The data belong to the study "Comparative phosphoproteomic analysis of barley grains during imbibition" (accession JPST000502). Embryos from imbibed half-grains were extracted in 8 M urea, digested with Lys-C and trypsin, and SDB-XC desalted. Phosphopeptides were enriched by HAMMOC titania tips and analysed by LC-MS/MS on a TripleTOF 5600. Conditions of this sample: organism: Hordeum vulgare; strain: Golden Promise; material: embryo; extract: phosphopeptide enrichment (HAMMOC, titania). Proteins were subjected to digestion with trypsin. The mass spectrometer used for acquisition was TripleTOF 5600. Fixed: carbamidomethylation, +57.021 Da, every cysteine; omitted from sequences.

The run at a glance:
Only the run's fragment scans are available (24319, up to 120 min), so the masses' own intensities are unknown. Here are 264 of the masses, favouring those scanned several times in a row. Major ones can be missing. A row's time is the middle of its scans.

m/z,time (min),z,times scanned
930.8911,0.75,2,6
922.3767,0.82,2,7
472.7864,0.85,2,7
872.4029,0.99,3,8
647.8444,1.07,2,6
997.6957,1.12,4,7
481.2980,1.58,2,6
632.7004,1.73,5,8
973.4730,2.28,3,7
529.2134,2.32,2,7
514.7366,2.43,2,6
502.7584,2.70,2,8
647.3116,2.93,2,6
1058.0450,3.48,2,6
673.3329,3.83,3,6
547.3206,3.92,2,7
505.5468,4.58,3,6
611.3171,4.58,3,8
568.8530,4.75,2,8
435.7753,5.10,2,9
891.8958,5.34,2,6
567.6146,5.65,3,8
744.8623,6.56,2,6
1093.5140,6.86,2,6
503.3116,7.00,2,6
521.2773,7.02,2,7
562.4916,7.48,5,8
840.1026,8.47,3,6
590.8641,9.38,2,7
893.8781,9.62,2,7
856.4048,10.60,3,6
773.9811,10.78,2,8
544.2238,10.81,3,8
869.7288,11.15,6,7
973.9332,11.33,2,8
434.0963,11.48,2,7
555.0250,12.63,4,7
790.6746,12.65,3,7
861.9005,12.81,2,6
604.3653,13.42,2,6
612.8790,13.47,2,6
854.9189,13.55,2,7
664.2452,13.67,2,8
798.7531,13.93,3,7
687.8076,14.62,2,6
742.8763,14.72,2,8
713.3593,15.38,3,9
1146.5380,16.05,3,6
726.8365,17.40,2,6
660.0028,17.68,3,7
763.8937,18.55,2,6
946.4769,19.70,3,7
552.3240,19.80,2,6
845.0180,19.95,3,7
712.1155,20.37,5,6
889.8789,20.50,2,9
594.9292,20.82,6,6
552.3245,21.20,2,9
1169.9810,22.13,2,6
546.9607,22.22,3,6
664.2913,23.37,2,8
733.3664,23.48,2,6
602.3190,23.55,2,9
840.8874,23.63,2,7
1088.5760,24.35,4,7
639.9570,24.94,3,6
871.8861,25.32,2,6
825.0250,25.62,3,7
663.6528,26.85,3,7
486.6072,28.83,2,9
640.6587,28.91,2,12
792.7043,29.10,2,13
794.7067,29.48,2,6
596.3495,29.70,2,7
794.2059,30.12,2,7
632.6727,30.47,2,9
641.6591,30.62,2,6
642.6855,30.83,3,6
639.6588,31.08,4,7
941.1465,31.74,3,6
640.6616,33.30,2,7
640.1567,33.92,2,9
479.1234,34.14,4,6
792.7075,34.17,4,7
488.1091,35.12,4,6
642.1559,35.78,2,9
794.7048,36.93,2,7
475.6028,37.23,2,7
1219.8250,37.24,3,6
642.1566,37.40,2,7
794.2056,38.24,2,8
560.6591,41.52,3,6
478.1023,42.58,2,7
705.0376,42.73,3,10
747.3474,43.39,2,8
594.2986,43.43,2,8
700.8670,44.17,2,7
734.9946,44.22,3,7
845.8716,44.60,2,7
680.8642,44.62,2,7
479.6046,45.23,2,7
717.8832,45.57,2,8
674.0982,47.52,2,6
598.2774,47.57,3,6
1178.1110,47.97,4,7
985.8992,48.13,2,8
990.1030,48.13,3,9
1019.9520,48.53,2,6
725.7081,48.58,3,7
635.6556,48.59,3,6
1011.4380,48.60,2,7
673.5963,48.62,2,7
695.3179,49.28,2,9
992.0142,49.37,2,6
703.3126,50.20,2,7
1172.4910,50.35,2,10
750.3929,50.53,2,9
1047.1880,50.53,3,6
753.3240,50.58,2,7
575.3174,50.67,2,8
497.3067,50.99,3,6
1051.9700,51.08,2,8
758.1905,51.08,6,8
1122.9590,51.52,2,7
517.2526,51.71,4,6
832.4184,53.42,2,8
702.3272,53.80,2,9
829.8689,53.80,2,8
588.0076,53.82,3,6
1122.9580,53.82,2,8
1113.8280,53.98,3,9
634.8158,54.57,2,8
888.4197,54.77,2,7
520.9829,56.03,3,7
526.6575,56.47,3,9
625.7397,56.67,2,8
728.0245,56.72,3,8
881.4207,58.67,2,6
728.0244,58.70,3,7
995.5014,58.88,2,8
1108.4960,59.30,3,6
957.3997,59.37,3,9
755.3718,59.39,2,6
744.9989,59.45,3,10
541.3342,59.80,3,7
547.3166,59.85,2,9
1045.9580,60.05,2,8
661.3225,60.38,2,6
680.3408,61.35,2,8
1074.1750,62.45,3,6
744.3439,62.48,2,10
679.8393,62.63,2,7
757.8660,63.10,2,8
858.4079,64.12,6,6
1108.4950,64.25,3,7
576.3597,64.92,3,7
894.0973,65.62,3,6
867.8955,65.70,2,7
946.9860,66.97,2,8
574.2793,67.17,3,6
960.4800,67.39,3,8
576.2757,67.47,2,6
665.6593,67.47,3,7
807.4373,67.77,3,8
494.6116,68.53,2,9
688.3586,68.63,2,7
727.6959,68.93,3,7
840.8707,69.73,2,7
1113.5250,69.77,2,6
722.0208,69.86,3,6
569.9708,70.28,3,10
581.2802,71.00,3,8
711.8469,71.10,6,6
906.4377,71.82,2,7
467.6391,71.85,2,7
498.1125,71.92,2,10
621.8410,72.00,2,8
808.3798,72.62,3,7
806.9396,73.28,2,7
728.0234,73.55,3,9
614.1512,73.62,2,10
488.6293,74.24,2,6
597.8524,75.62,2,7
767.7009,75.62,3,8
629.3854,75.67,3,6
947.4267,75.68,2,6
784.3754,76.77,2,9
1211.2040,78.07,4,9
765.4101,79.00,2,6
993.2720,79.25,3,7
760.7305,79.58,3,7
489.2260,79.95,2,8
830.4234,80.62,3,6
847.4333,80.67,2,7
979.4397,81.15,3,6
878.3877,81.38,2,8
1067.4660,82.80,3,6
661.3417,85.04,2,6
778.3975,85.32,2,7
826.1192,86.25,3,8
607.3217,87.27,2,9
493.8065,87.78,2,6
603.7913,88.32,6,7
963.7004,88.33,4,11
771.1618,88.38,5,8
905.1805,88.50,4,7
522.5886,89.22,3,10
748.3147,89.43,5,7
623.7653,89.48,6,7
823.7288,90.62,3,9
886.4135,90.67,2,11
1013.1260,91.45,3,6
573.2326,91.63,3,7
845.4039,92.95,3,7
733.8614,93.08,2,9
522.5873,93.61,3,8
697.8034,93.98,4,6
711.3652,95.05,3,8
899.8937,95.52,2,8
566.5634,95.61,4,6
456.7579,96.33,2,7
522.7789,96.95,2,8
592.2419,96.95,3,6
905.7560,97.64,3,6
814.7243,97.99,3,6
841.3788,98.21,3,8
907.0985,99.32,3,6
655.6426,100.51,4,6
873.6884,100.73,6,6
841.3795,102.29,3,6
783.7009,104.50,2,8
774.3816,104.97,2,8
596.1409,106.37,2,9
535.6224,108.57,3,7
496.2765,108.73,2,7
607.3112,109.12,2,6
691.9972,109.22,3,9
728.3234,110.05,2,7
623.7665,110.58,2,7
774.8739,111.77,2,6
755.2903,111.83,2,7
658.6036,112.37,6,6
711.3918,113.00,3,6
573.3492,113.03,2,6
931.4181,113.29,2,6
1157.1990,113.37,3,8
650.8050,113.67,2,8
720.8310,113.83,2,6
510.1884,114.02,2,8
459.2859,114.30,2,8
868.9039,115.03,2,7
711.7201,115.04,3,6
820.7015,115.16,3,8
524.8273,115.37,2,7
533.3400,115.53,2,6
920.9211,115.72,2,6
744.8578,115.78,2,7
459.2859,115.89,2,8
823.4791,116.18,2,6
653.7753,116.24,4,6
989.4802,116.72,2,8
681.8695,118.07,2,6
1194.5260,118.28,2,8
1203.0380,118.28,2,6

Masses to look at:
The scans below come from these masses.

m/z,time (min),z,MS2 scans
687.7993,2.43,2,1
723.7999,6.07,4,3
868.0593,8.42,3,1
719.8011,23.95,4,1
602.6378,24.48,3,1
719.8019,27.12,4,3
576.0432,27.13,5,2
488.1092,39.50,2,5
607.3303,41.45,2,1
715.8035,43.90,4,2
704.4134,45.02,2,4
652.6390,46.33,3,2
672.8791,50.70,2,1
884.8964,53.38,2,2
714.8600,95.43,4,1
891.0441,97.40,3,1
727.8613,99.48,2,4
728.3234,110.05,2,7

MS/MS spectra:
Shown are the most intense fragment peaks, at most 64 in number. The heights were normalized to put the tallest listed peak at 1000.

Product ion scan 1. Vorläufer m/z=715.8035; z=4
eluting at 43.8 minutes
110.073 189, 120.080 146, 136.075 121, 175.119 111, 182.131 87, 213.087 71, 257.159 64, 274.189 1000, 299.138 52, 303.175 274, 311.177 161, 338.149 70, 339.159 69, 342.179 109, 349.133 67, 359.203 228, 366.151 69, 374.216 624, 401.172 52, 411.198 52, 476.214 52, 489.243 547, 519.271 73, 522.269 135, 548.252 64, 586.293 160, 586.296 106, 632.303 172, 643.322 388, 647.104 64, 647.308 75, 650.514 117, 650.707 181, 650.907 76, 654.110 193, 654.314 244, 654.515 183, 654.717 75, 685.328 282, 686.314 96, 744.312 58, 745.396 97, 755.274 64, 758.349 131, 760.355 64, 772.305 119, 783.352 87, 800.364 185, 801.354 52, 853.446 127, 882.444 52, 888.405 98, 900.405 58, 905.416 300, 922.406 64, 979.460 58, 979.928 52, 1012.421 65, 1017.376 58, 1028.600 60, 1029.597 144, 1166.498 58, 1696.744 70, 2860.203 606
Fragment assignments: y1 = 175.119 | y3 = 359.203 | y4 = 522.269 | y5 = 685.328 | y6 = 800.364 | y12^2+ = 783.352 | y13 = 1696.744 | y14^2+ = 922.406 | y19^2+ = 1166.498 | b3 = 366.151 | b7 = 772.305 | b9 = 1017.376 | y3-NH3 = 342.179 | b7-NH3 = 755.274 | immonium H = 110.073 | immonium F = 120.080 | immonium Y = 136.075
Possible peptides: {"NNHYDGAMNFMHRDEEVDYYPSR": "99%"}

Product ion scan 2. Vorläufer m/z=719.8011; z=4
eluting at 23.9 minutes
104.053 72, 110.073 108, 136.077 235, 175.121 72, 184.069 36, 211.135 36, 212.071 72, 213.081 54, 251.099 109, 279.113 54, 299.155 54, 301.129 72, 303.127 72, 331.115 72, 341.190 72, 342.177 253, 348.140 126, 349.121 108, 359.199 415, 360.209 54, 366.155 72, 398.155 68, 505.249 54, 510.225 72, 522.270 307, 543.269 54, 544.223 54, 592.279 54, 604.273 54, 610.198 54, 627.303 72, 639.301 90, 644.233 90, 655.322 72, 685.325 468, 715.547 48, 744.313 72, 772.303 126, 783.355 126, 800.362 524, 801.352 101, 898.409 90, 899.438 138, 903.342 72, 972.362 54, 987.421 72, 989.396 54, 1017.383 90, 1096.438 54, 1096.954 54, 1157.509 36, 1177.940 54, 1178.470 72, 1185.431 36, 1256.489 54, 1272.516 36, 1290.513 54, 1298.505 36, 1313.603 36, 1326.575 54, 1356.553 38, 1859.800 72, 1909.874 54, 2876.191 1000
Relative to scan 1, this peptide measures about 15.99 Da heavier. Recurring here: scan 1's b7, b9, y1, y3, y4, y5, y6 and y12^2+.
Fragment assignments: y1 = 175.121 | y3 = 359.199 | y4 = 522.270 | y5 = 685.325 | y6 = 800.362 | y7 = 899.438 | y9 = 1157.509 | y10 = 1272.516 | y12^2+ = 783.355 | y14 = 1859.800 | y15^2+ = 987.421 | b3 = 366.155 | b5 = 644.233 | b7 = 772.303 | b8 = 903.342 | b9 = 1017.383 | b16^2+ = 989.396 | b18^2+ = 1096.438 | b19^2+ = 1177.940 | y3-H2O = 341.190 | y3-NH3 = 342.177 | y4-NH3 = 505.249 | b2-NH3 = 212.071 | b3-H2O = 348.140 | b3-NH3 = 349.121 | precursor-NH3^4+ = 715.547 | precursor = 2876.191 | int(HY) = 301.129 | immonium M = 104.053 | immonium H = 110.073 | immonium Y = 136.077
Possible peptides: {"NNHYDGAMNFM(+15.99)HRDEEVDYYPSR": "99%"}

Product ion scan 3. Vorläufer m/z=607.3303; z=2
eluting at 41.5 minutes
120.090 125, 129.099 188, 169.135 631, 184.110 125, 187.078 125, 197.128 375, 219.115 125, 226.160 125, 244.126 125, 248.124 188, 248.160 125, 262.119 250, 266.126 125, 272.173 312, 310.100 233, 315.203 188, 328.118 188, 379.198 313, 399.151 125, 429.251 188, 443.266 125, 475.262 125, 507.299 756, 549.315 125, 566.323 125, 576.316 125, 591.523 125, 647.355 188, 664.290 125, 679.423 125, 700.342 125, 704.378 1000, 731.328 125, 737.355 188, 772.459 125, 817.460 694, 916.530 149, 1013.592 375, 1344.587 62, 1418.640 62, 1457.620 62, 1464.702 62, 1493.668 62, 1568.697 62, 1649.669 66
Fragment assignments: y3 = 315.203 | y4 = 429.251 | y5 = 576.316 | y6 = 647.355 | y7 = 704.378 | y8 = 817.460 | y9 = 916.530 | y10 = 1013.592 | y10^2+ = 507.299 | b4-H2O = 379.198 | int(PV-CO) = 169.135 | int(PV) = 197.128 | int(AF) = 219.115 | int(FN) = 262.119
Possible peptides: {"EAPVIGAFNPAK": "99%"}

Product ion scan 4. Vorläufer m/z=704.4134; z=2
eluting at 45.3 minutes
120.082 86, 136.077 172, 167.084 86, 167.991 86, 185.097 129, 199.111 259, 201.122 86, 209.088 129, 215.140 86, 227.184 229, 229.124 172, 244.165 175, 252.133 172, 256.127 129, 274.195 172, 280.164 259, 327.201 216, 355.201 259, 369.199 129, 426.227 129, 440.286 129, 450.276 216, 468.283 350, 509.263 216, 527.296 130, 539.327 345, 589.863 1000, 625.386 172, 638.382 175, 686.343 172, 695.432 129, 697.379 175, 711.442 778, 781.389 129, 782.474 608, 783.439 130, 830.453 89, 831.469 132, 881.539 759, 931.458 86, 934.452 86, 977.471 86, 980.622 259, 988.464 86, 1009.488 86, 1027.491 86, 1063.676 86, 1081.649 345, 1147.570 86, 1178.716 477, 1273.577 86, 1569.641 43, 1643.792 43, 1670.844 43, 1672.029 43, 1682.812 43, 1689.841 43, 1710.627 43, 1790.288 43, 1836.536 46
Fragment assignments: y2 = 244.165 | y7 = 711.442 | y8 = 782.474 | y9 = 881.539 | y10 = 980.622 | y11 = 1081.649 | y12 = 1178.716 | y12^2+ = 589.863 | y13^2+ = 625.386 | b8 = 697.379 | b6-H2O = 509.263 | int(TV) = 201.122 | int(APS) = 256.127 | int(PTVVA) = 468.283
Possible peptides: {"SAAPTVVAPSAVLPK": "99%"}

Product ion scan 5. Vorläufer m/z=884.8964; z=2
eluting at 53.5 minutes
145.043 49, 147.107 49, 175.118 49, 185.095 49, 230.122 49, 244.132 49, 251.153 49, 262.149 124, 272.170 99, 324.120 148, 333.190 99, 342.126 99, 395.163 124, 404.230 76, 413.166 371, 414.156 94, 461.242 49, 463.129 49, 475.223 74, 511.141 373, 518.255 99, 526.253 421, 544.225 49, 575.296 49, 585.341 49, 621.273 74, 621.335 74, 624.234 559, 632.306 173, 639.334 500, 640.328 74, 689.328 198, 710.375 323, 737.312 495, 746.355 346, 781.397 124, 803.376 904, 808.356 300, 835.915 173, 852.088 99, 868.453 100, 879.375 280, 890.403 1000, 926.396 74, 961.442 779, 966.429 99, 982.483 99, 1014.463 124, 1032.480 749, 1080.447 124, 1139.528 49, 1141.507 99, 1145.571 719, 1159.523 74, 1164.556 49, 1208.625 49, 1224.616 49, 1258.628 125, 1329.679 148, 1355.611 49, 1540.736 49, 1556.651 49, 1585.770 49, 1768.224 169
Fragment assignments: y1 = 175.118 | y2 = 262.149 | y3 = 333.190 | y4 = 404.230 | y5 = 461.242 | y7 = 575.296 | y8 = 632.306 | y9 = 689.328 | y10 = 746.355 | y11 = 803.376 | y12 = 890.403 | y13 = 961.442 | y14 = 1032.480 | y15 = 1145.571 | y16 = 1258.628 | y17 = 1329.679 | b4 = 511.141 | b5 = 624.234 | b6 = 737.312 | b7 = 808.356 | b8 = 879.375 | b9 = 966.429 | b11 = 1080.447 | y14-H2O = 1014.463 | b3-H3PO4 = 342.126 | b4-H3PO4 = 413.166 | b5-H3PO4 = 526.253 | b6-H3PO4 = 639.334 | b7-H3PO4 = 710.375 | b8-H3PO4 = 781.397 | b9-H3PO4 = 868.453 | b11-H3PO4 = 982.483 | precursor-H3PO4^2+ = 835.915
Possible peptides: {"(+42.01)-S(+79.97)TEALLAASGGGGGGGAASR": "70%", "(+42.01)-ST(+79.97)EALLAASGGGGGGGAASR": "25%"}

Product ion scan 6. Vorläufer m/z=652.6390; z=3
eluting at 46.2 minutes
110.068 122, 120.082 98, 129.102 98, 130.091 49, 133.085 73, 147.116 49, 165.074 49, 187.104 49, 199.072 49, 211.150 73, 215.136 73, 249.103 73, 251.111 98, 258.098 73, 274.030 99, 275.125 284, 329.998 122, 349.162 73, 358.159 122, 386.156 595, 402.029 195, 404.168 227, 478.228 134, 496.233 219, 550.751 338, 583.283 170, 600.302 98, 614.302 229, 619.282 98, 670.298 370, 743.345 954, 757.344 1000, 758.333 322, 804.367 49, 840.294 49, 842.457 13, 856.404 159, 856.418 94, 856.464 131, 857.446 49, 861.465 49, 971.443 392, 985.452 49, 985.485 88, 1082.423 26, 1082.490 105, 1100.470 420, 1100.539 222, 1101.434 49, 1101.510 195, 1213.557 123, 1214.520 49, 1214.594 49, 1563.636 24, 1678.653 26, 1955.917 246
Fragment assignments: y4 = 496.233 | y6 = 670.298 | y7 = 757.344 | y8 = 856.404 | y9 = 971.443 | y10 = 1100.470 | y11 = 1213.557 | b2 = 275.125 | b3 = 404.168 | b4^2+ = 251.111 | b5 = 614.302 | b6 = 743.345 | b7 = 856.418 | b8 = 985.485 | b9^2+ = 550.751 | b14^2+ = 804.367 | y1-H2O = 129.102 | y4-H2O = 478.228 | b3-H2O = 386.156 | b9-H2O = 1082.490 | int(LED) = 358.159 | immonium H = 110.068 | immonium F = 120.082
Possible peptides: {"HHEPLELEDVSSSFSDK": "99%"}

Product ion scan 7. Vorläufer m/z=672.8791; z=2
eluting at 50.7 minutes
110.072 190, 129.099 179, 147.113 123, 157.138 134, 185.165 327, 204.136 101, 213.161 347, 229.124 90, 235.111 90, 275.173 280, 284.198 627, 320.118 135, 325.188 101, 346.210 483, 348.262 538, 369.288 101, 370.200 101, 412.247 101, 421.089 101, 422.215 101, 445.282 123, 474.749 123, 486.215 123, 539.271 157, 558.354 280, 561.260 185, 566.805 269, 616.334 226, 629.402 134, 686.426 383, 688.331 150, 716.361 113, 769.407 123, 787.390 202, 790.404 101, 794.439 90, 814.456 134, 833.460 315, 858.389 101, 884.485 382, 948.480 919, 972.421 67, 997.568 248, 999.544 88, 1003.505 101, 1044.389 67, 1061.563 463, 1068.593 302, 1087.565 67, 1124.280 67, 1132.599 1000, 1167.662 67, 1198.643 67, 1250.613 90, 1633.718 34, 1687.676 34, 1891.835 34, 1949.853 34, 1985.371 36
Fragment assignments: y1 = 147.113 | y3 = 275.173 | y4 = 346.210 | y5 = 445.282 | y6 = 558.354 | y7 = 629.402 | y8 = 686.426 | y9 = 833.460 | y10 = 948.480 | y10^2+ = 474.749 | y11 = 1061.563 | y12 = 1132.599 | y12^2+ = 566.805 | y13^2+ = 616.334 | b2 = 213.161 | b3 = 284.198 | b7 = 716.361 | b8 = 787.390 | b10 = 999.544 | b13 = 1198.643 | y10-CH4SO = 884.485 | y11-CH4SO = 997.568 | a2 = 185.165
Possible peptides: {"LVALDM(+15.99)GALVAGAK": "99%"}

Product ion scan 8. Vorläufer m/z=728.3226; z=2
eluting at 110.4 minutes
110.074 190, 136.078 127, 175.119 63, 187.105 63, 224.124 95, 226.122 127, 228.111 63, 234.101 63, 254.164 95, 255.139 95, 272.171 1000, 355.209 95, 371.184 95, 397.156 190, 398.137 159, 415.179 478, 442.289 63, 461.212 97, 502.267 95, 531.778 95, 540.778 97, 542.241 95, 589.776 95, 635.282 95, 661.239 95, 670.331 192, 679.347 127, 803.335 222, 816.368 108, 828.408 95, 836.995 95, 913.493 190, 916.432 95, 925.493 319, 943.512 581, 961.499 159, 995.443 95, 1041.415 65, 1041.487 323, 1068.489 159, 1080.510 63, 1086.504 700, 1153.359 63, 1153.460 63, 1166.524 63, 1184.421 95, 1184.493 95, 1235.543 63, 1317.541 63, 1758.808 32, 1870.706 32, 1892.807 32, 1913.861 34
Fragment assignments: y1 = 175.119 | y2 = 272.171 | y6 = 816.368 | y8 = 1041.487 | y9^2+ = 589.776 | b3 = 415.179 | b6 = 803.335 | b7 = 916.432 | b9 = 1184.493 | y2-H2O = 254.164 | y3-H3PO4 = 355.209 | y5-H2O = 635.282 | y8-H3PO4 = 943.512 | y9-H3PO4^2+ = 540.778 | b3-H2O = 397.156 | b9-H3PO4 = 1086.504 | precursor-H3PO4^2+ = 679.347 | int(PQYL) = 502.267 | immonium H = 110.074 | immonium Y = 136.078
Possible peptides: {"YNHPQYLST(+79.97)PR": "98%"}

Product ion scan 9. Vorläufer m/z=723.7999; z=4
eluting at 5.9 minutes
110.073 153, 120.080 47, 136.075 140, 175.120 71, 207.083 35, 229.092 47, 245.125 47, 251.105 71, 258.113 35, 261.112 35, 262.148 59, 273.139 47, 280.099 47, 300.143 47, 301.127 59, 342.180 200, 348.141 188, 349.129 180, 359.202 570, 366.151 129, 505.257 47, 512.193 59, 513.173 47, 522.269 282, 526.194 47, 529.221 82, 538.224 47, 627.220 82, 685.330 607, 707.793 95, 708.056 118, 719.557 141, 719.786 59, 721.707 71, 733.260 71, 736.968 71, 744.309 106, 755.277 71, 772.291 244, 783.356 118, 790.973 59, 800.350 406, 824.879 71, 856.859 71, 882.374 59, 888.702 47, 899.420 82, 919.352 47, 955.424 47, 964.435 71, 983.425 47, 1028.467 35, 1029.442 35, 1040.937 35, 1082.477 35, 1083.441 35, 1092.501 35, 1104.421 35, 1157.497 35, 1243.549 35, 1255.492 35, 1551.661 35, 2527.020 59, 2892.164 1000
Relative to scan 2, the neutral mass is about 16.00 Da heavier. The peaks in common include that scan's y1, y3, y4, y5, y6, y7, y9 and y12^2+. Shifted by that mass, divided by the ion's charge: that scan's b8 to 919.352, b18^2+ to 1104.421.
Fragment assignments: y1 = 175.120 | y2 = 262.148 | y3 = 359.202 | y4 = 522.269 | y5 = 685.330 | y6 = 800.350 | y7 = 899.420 | y8 = 1028.467 | y9 = 1157.497 | y12^2+ = 783.356 | y13^2+ = 856.859 | y20 = 2527.020 | y21^3+ = 888.702 | b2 = 229.092 | b3 = 366.151 | b4 = 529.221 | b7 = 772.291 | b8 = 919.352 | b18^2+ = 1104.421 | b19^3+ = 790.973 | y2-NH3 = 245.125 | y3-NH3 = 342.180 | y10-NH3 = 1255.492 | b3-H2O = 348.141 | b3-NH3 = 349.129 | b4-NH3 = 512.193 | b5-NH3 = 627.220 | b7-NH3 = 755.277 | a7 = 744.309 | precursor-CH4SO^4+ = 707.793 | precursor = 2892.164 | int(HY) = 301.127 | immonium H = 110.073 | immonium F = 120.080 | immonium Y = 136.075
Possible peptides: {"NNHYDGAM(+15.99)NFM(+15.99)HRDEEVDYYPSR": "99%"}

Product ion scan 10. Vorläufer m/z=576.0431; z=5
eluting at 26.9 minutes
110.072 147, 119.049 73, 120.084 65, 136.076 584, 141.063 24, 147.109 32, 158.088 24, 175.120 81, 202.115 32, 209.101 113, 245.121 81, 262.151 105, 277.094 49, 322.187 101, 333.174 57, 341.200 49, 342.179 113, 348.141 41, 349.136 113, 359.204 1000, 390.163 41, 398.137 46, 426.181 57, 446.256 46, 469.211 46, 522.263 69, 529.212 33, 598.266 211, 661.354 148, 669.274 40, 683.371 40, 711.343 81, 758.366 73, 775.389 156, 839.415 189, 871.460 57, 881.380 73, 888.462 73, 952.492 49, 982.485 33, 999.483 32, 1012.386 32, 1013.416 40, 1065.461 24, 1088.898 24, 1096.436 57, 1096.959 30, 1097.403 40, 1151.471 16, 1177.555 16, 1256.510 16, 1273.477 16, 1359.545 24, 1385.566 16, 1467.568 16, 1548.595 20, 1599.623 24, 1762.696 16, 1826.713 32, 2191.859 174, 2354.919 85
Fragment assignments: y1 = 175.120 | y2 = 262.151 | y3 = 359.204 | y4 = 522.263 | b4 = 529.212 | b18 = 2191.859 | b18^2+ = 1096.436 | b19 = 2354.919 | y2-NH3 = 245.121 | y3-NH3 = 342.179 | b3-H2O = 348.141 | immonium H = 110.072 | immonium Y = 136.076
Possible peptides: {"NNHYDGAMNFM(+15.99)HRDEEVDYYPSR": "45%", "NNHYDGAM(+15.99)NFMHRDEEVDYYPSR": "45%"}

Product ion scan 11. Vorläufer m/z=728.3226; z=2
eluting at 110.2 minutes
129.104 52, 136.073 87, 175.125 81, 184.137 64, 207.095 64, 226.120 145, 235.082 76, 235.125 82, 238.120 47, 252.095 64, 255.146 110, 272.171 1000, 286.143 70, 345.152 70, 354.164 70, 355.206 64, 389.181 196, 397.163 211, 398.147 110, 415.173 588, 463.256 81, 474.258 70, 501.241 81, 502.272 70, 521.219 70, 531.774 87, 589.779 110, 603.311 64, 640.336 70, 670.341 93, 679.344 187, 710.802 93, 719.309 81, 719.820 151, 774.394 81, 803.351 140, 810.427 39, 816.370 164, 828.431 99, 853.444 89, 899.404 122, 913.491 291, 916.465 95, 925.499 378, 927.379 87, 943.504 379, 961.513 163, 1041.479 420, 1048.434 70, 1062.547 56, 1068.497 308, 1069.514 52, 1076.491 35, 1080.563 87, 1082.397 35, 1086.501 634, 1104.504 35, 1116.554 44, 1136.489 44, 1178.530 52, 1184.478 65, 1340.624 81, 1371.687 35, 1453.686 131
The same precursor as scan 8 and at about the same time. Recurring here: that scan's b3, b6, b9, y2, y6, y8 and y9^2+.
Fragment assignments: y2 = 272.171 | y6 = 816.370 | y8 = 1041.479 | y9 = 1178.530 | y9^2+ = 589.779 | b3 = 415.173 | b6 = 803.351 | b9 = 1184.478 | y2-NH3 = 255.146 | y3-H3PO4 = 355.206 | y8-H3PO4 = 943.504 | y9-H3PO4 = 1080.563 | b3-H2O = 397.163 | b3-NH3 = 398.147 | b7-NH3 = 899.404 | b9-H3PO4 = 1086.501 | precursor-H3PO4^2+ = 679.344 | precursor-H2O^2+ = 719.309 | precursor-NH3^2+ = 719.820 | int(PQ) = 226.120 | int(PQY) = 389.181 | immonium Y = 136.073
Possible peptides: {"YNHPQYLST(+79.97)PR": "95%"}

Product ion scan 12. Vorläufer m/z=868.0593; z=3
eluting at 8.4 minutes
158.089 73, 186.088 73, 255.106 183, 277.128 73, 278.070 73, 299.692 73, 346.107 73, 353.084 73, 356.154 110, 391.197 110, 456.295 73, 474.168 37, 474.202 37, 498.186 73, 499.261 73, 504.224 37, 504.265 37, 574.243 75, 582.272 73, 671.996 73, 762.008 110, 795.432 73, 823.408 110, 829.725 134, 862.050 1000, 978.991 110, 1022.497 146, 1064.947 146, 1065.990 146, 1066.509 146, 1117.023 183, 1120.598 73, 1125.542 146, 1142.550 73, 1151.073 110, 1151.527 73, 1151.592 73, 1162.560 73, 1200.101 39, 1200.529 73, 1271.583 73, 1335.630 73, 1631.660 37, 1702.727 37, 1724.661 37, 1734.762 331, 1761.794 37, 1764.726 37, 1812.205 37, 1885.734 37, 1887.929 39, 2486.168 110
Fragment assignments: no assignments
Possible peptides: not identified

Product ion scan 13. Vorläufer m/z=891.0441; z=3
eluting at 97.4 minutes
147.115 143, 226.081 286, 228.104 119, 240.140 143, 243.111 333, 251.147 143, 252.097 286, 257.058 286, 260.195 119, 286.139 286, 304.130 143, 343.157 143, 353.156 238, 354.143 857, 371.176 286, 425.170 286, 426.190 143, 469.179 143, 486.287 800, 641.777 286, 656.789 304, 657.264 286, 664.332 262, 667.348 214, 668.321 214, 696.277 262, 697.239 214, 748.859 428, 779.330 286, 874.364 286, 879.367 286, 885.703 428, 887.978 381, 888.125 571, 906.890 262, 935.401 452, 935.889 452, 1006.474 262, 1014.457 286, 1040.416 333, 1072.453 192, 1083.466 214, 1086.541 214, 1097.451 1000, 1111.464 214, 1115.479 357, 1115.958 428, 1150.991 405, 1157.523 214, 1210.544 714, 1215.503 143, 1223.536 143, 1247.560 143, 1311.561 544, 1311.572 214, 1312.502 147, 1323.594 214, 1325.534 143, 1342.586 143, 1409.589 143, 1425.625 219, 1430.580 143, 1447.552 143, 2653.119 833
Fragment assignments: y1 = 147.115 | y2 = 260.195 | y4 = 486.287 | y10 = 1312.502 | y15^2+ = 906.890 | y16^2+ = 935.401 | y20^2+ = 1115.479 | y21^2+ = 1150.991 | b2 = 243.111 | b17^2+ = 879.367 | y20-CH4SO^2+ = 1083.466 | b2-NH3 = 226.081 | b3-H2O = 353.156 | b3-NH3 = 354.143 | b4-NH3 = 425.170 | b14-NH3 = 1342.586
Possible peptides: {"QNQASDSAGSTAQIHM(+15.99)NNM(+15.99)S(+79.97)PELK": "90%"}
Apparently also in the isolation window: DAVANTLGM(+15.99)GGDNTNTSK, charge 2, m/z 891.40; its peaks: b3 = 286.139 | y6 = 664.332 | y11 = 1097.451 | y12 = 1210.544 | y14 = 1425.625

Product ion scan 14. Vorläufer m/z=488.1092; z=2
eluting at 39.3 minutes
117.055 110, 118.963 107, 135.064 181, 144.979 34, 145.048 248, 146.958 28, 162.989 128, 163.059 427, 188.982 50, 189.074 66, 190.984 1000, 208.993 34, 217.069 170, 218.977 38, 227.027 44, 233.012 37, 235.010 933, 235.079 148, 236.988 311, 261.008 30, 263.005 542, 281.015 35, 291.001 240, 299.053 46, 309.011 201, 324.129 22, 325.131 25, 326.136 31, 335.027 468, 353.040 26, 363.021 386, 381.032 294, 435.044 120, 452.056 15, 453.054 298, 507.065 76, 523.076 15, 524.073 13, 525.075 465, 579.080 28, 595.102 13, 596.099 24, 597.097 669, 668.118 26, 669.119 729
Fragment assignments: no assignments
Possible peptides: not identified

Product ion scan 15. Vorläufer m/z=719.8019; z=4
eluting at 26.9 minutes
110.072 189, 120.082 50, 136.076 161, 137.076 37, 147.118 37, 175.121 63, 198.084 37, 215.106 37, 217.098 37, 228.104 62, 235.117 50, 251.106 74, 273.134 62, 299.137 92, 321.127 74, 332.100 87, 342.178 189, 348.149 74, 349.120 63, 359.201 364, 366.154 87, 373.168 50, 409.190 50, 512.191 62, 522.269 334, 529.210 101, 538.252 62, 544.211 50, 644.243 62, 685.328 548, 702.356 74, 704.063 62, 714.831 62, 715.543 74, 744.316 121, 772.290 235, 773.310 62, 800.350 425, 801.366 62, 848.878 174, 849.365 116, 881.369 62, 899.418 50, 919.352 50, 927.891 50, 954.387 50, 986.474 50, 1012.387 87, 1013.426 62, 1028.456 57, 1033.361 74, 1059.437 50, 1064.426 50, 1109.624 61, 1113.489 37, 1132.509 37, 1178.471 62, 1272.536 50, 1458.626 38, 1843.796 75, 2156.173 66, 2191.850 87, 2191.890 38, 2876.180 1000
The same precursor as scan 2, but 3 min later. A modification may sit on another residue here, which would move the fragments between the two sites. Recurring here: that scan's b7, y1, y3, y4, y5, y6, y7 and y10.
Fragment assignments: y1 = 175.121 | y3 = 359.201 | y4 = 522.269 | y5 = 685.328 | y6 = 800.350 | y7 = 899.418 | y8 = 1028.456 | y10 = 1272.536 | y11^2+ = 714.831 | y13^2+ = 848.878 | y14 = 1843.796 | b3 = 366.154 | b4 = 529.210 | b5 = 644.243 | b7 = 772.290 | b8 = 919.352 | b9 = 1033.361 | b18 = 2191.850 | y3-NH3 = 342.178 | b3-NH3 = 349.120 | b4-NH3 = 512.191 | precursor-NH3^4+ = 715.543 | precursor = 2876.180 | int(HRD) = 409.190 | immonium H = 110.072 | immonium F = 120.082 | immonium Y = 136.076
Possible peptides: {"NNHYDGAM(+15.99)NFMHRDEEVDYYPSR": "98%"}

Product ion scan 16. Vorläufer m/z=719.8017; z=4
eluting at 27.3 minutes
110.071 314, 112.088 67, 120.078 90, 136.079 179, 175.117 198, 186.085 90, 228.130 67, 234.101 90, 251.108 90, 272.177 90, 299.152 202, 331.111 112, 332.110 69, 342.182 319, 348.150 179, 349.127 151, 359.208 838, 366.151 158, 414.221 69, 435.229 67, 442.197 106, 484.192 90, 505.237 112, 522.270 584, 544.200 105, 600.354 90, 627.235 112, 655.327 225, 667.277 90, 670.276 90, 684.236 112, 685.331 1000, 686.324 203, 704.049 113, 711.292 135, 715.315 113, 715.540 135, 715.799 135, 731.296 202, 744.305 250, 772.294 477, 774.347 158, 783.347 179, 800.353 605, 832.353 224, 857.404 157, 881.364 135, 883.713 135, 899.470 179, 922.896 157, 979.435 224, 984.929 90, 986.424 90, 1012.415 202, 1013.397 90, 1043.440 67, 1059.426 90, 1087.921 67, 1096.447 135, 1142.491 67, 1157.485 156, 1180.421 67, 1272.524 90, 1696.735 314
The same precursor as scan 15 and at about the same time. The peaks in common include scan 15's b3, b7, y1, y3, y4, y5, y6 and y10.
Fragment assignments: y1 = 175.117 | y3 = 359.208 | y4 = 522.270 | y5 = 685.331 | y6 = 800.353 | y10 = 1272.524 | y12^2+ = 783.347 | y13 = 1696.735 | y15^2+ = 979.435 | b3 = 366.151 | b7 = 772.294 | b18^2+ = 1096.447 | b18^3+ = 731.296 | y3-NH3 = 342.182 | y4-NH3 = 505.237 | y12-H2O^2+ = 774.347 | b3-NH3 = 349.127 | b6-NH3 = 684.236 | b18-NH3^2+ = 1087.921 | a7 = 744.305 | precursor-NH3^4+ = 715.540 | immonium H = 110.071 | immonium R-NH3 = 112.088
Possible peptides: {"NNHYDGAM(+15.99)NFMHRDEEVDYYPSR": "85%", "NNHYDGAMNFM(+15.99)HRDEEVDYYPSR": "10%"}

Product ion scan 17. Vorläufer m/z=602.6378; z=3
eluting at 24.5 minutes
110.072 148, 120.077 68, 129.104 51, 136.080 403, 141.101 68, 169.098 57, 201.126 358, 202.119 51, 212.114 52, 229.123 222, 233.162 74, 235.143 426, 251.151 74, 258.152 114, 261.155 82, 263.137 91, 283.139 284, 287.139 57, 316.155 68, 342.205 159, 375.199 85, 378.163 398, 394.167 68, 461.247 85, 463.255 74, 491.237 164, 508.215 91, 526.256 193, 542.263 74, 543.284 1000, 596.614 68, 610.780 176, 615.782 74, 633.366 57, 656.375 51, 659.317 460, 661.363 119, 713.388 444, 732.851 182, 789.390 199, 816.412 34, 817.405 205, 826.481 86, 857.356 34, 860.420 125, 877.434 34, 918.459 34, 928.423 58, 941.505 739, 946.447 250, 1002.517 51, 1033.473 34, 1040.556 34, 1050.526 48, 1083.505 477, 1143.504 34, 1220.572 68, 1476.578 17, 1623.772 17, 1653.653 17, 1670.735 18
Fragment assignments: y4 = 461.247 | y7 = 817.405 | y8 = 946.447 | y9 = 1083.505 | y9^2+ = 542.263 | y10 = 1220.572 | y10^2+ = 610.780 | y11^2+ = 659.317 | y12^2+ = 732.851 | y13^2+ = 789.390 | b2 = 229.123 | b3 = 342.205 | a2 = 201.126 | immonium H = 110.072
Possible peptides: {"DLIFPHHENELAQSR": "50%", "DLIFPHHENEIAQSR": "50%"}
Apparently also in the isolation window: YVDIGIPANNK, charge 2, m/z 602.32; its peaks: y2 = 261.155 | b2 = 263.137 | y3 = 375.199 | b3 = 378.163 | y5 = 543.284 | y6 = 656.375 | y7 = 713.388 | y8 = 826.481 | y9 = 941.505

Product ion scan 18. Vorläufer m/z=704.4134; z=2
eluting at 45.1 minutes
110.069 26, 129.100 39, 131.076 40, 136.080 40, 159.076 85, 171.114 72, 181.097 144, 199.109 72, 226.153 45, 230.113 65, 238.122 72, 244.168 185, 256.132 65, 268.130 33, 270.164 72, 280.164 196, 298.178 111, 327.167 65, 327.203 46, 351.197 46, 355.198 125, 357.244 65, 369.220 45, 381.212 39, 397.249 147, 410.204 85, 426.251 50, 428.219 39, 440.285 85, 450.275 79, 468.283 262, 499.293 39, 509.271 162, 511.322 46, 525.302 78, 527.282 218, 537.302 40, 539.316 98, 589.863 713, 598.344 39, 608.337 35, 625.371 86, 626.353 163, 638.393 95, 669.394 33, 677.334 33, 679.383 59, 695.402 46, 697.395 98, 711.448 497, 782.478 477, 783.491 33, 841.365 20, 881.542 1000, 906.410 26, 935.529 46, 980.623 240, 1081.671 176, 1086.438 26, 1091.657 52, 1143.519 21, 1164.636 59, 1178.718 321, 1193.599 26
Same precursor as scan 4 and at about the same time. Recurring here: scan 4's y7, y8, y9, y10, y11, y12, y12^2+ and y13^2+.
Fragment assignments: y2 = 244.168 | y3 = 357.244 | y7 = 711.448 | y8 = 782.478 | y9 = 881.542 | y10 = 980.623 | y11 = 1081.671 | y12 = 1178.718 | y12^2+ = 589.863 | y13^2+ = 625.371 | b2 = 159.076 | b3 = 230.113 | b4 = 327.167 | b5 = 428.219 | b6 = 527.282 | b7 = 626.353 | b8 = 697.395 | y2-H2O = 226.153 | b5-H2O = 410.204 | b6-H2O = 509.271 | b7-H2O = 608.337 | b8-H2O = 679.383 | a8 = 669.394 | precursor-H2O^2+ = 695.402 | int(VA) = 171.114 | int(PT-H2O) = 181.097 | int(PT) = 199.109 | int(APS) = 256.132 | int(PTV-H2O) = 280.164 | int(PTV) = 298.178 | int(VAPS) = 355.198 | int(PTVV) = 397.249 | int(PTVVA) = 468.283
Possible peptides: {"SAAPTVVAPSAVLPK": "99%"}

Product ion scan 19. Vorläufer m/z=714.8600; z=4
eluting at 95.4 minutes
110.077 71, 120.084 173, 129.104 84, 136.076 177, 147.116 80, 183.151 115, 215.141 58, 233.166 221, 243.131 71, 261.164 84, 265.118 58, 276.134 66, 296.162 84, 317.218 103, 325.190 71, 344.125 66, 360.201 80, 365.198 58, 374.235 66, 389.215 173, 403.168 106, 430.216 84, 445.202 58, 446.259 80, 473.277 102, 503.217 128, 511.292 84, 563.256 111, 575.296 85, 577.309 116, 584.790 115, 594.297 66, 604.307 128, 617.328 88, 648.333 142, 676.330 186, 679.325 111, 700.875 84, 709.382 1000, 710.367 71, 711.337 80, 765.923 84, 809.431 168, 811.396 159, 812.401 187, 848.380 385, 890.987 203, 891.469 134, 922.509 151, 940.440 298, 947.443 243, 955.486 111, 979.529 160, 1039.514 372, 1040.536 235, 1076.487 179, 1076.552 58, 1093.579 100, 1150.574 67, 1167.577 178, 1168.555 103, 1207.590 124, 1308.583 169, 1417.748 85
Fragment assignments: y3 = 317.218 | y4 = 374.235 | y5 = 511.292 | y9 = 922.509 | y10 = 979.529 | y11 = 1093.579 | y11^3+ = 365.198 | y12^2+ = 604.307 | y14 = 1417.748 | y14^2+ = 709.382 | y15^2+ = 765.923 | y16^2+ = 809.431 | y17^2+ = 890.987 | y18^2+ = 955.486 | b5 = 563.256 | b6 = 676.330 | b8 = 848.380 | b9 = 947.443 | b10 = 1076.487 | y11-NH3 = 1076.552 | y14-NH3^2+ = 700.875 | b4-H2O = 430.216 | b12-H2O = 1308.583 | b13-H2O^2+ = 711.337 | a6 = 648.333 | precursor-H2O^4+ = 710.367 | immonium F = 120.084 | immonium Y = 136.076
Possible peptides: {"DGKFDLN(+0.98)GVEYSLPINNGPNSLHGGLK": "95%"}

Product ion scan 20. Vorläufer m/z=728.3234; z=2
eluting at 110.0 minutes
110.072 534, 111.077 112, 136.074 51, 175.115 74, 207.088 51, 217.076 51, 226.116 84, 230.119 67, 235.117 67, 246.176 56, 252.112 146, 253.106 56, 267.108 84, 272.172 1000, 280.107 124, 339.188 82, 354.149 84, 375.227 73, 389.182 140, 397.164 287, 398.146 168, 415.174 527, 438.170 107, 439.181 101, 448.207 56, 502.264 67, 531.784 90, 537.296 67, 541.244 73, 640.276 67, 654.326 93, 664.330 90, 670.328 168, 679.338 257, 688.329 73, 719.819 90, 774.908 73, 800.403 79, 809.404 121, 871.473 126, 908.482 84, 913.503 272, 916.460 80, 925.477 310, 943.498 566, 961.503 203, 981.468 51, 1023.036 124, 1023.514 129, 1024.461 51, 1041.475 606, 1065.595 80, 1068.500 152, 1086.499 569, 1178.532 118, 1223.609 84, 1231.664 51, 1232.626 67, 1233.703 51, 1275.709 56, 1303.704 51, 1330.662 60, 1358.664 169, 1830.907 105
Same precursor as scan 8 and at about the same time. Recurring here: that scan's b3, y2 and y8.
Fragment assignments: y2 = 272.172 | y8 = 1041.475 | y9 = 1178.532 | b3 = 415.174 | b5 = 640.276 | y8-H3PO4 = 943.498 | y8-NH3 = 1024.461 | b3-H2O = 397.164 | b3-NH3 = 398.146 | b9-H3PO4 = 1086.499 | precursor-H3PO4^2+ = 679.338 | precursor-NH3^2+ = 719.819 | int(HP) = 235.117 | int(PQY) = 389.182 | int(PQYL) = 502.264 | immonium H = 110.072 | immonium Y = 136.074 | immonium H isotope = 111.077
Possible peptides: {"YNHPQYLST(+79.97)PR": "80%", "YNHPQYLS(+79.97)TPR": "10%"}

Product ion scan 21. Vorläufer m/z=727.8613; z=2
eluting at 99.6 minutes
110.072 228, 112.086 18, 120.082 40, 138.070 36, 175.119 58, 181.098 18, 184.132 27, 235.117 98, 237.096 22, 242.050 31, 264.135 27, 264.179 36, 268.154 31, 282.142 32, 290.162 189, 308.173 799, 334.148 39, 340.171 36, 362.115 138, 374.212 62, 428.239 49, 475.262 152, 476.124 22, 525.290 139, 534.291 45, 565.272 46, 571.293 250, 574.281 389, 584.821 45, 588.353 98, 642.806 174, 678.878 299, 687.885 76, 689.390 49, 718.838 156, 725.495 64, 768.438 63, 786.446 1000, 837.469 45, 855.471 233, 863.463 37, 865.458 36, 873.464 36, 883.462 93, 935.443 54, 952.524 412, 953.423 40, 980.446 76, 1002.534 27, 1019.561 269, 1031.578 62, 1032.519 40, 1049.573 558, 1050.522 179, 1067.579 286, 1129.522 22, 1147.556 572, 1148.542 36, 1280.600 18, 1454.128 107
Fragment assignments: y1 = 175.119 | y3 = 374.212 | y4 = 475.262 | y5 = 588.353 | y6 = 689.390 | y7 = 786.446 | y10 = 1147.556 | y10^2+ = 574.281 | y11^2+ = 642.806 | b3 = 308.173 | b9 = 980.446 | b12 = 1280.600 | y7-H2O = 768.438 | y8-H3PO4 = 855.471 | y8-H2O = 935.443 | y8-H3PO4^2+ = 428.239 | y9-H3PO4 = 952.524 | y10-H3PO4 = 1049.573 | y10-H2O = 1129.522 | y10-H3PO4^2+ = 525.290 | y10-H2O^2+ = 565.272 | b3-H2O = 290.162 | b6-H3PO4 = 571.293 | precursor-H3PO4^2+ = 678.878 | int(HP) = 235.117 | immonium H = 110.072 | immonium R-NH3 = 112.086
Possible peptides: {"VAHPPS(+79.97)PTLTAQR": "99%"}

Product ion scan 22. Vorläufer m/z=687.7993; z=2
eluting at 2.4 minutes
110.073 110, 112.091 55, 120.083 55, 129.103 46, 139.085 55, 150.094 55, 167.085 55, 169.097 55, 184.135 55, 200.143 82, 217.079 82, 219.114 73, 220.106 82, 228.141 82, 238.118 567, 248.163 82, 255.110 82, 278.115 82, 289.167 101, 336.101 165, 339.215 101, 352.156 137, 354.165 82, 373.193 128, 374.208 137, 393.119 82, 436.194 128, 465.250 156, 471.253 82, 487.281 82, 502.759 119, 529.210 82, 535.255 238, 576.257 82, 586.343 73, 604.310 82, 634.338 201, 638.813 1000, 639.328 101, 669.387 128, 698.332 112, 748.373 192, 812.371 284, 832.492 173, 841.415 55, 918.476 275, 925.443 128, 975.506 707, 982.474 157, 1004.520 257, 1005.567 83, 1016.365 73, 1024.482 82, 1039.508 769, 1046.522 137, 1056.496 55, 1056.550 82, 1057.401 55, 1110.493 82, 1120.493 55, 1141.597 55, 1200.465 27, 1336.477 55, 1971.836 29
Fragment assignments: y2 = 289.167 | y3 = 436.194 | y5 = 698.332 | y6 = 812.371 | y7 = 925.443 | y8 = 982.474 | y9 = 1039.508 | y11^2+ = 604.310 | b3 = 336.101 | b4 = 393.119 | b11 = 1200.465 | y5-CH4SO = 634.338 | y6-CH4SO = 748.373 | y9-CH4SO = 975.506 | b3-H3PO4 = 238.118 | b5-H3PO4 = 352.156 | b6-H3PO4 = 465.250 | b9-H3PO4 = 841.415 | precursor-H3PO4^2+ = 638.813 | int(PA) = 169.097 | int(NY) = 278.115
Possible peptides: {"S(+79.97)PAGGINYVM(+15.99)NR": "99%"}

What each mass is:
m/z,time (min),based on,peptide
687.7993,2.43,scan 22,S(+79.97)PAGGINYVM(+15.99)NR
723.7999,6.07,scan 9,NNHYDGAM(+15.99)NFM(+15.99)HRDEEVDYYPSR
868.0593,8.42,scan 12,unknown
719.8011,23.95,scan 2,NNHYDGAMNFM(+15.99)HRDEEVDYYPSR
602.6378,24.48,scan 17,DLIFPHHENELAQSR (I or L uncertain)
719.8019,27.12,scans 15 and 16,NNHYDGAM(+15.99)NFMHRDEEVDYYPSR
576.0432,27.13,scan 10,NNHYDGAMNFM(+15.99)HRDEEVDYYPSR (site uncertain)
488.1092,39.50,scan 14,unknown
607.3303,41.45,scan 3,EAPVIGAFNPAK
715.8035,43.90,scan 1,NNHYDGAMNFMHRDEEVDYYPSR
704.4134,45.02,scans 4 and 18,SAAPTVVAPSAVLPK
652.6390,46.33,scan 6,HHEPLELEDVSSSFSDK
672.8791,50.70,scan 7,LVALDM(+15.99)GALVAGAK
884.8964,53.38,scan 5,(+42.01)-S(+79.97)TEALLAASGGGGGGGAASR (site uncertain)
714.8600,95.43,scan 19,DGKFDLN(+0.98)GVEYSLPINNGPNSLHGGLK
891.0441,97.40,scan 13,QNQASDSAGSTAQIHM(+15.99)NNM(+15.99)S(+79.97)PELK
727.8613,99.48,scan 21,VAHPPS(+79.97)PTLTAQR
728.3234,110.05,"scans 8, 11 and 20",YNHPQYLST(+79.97)PR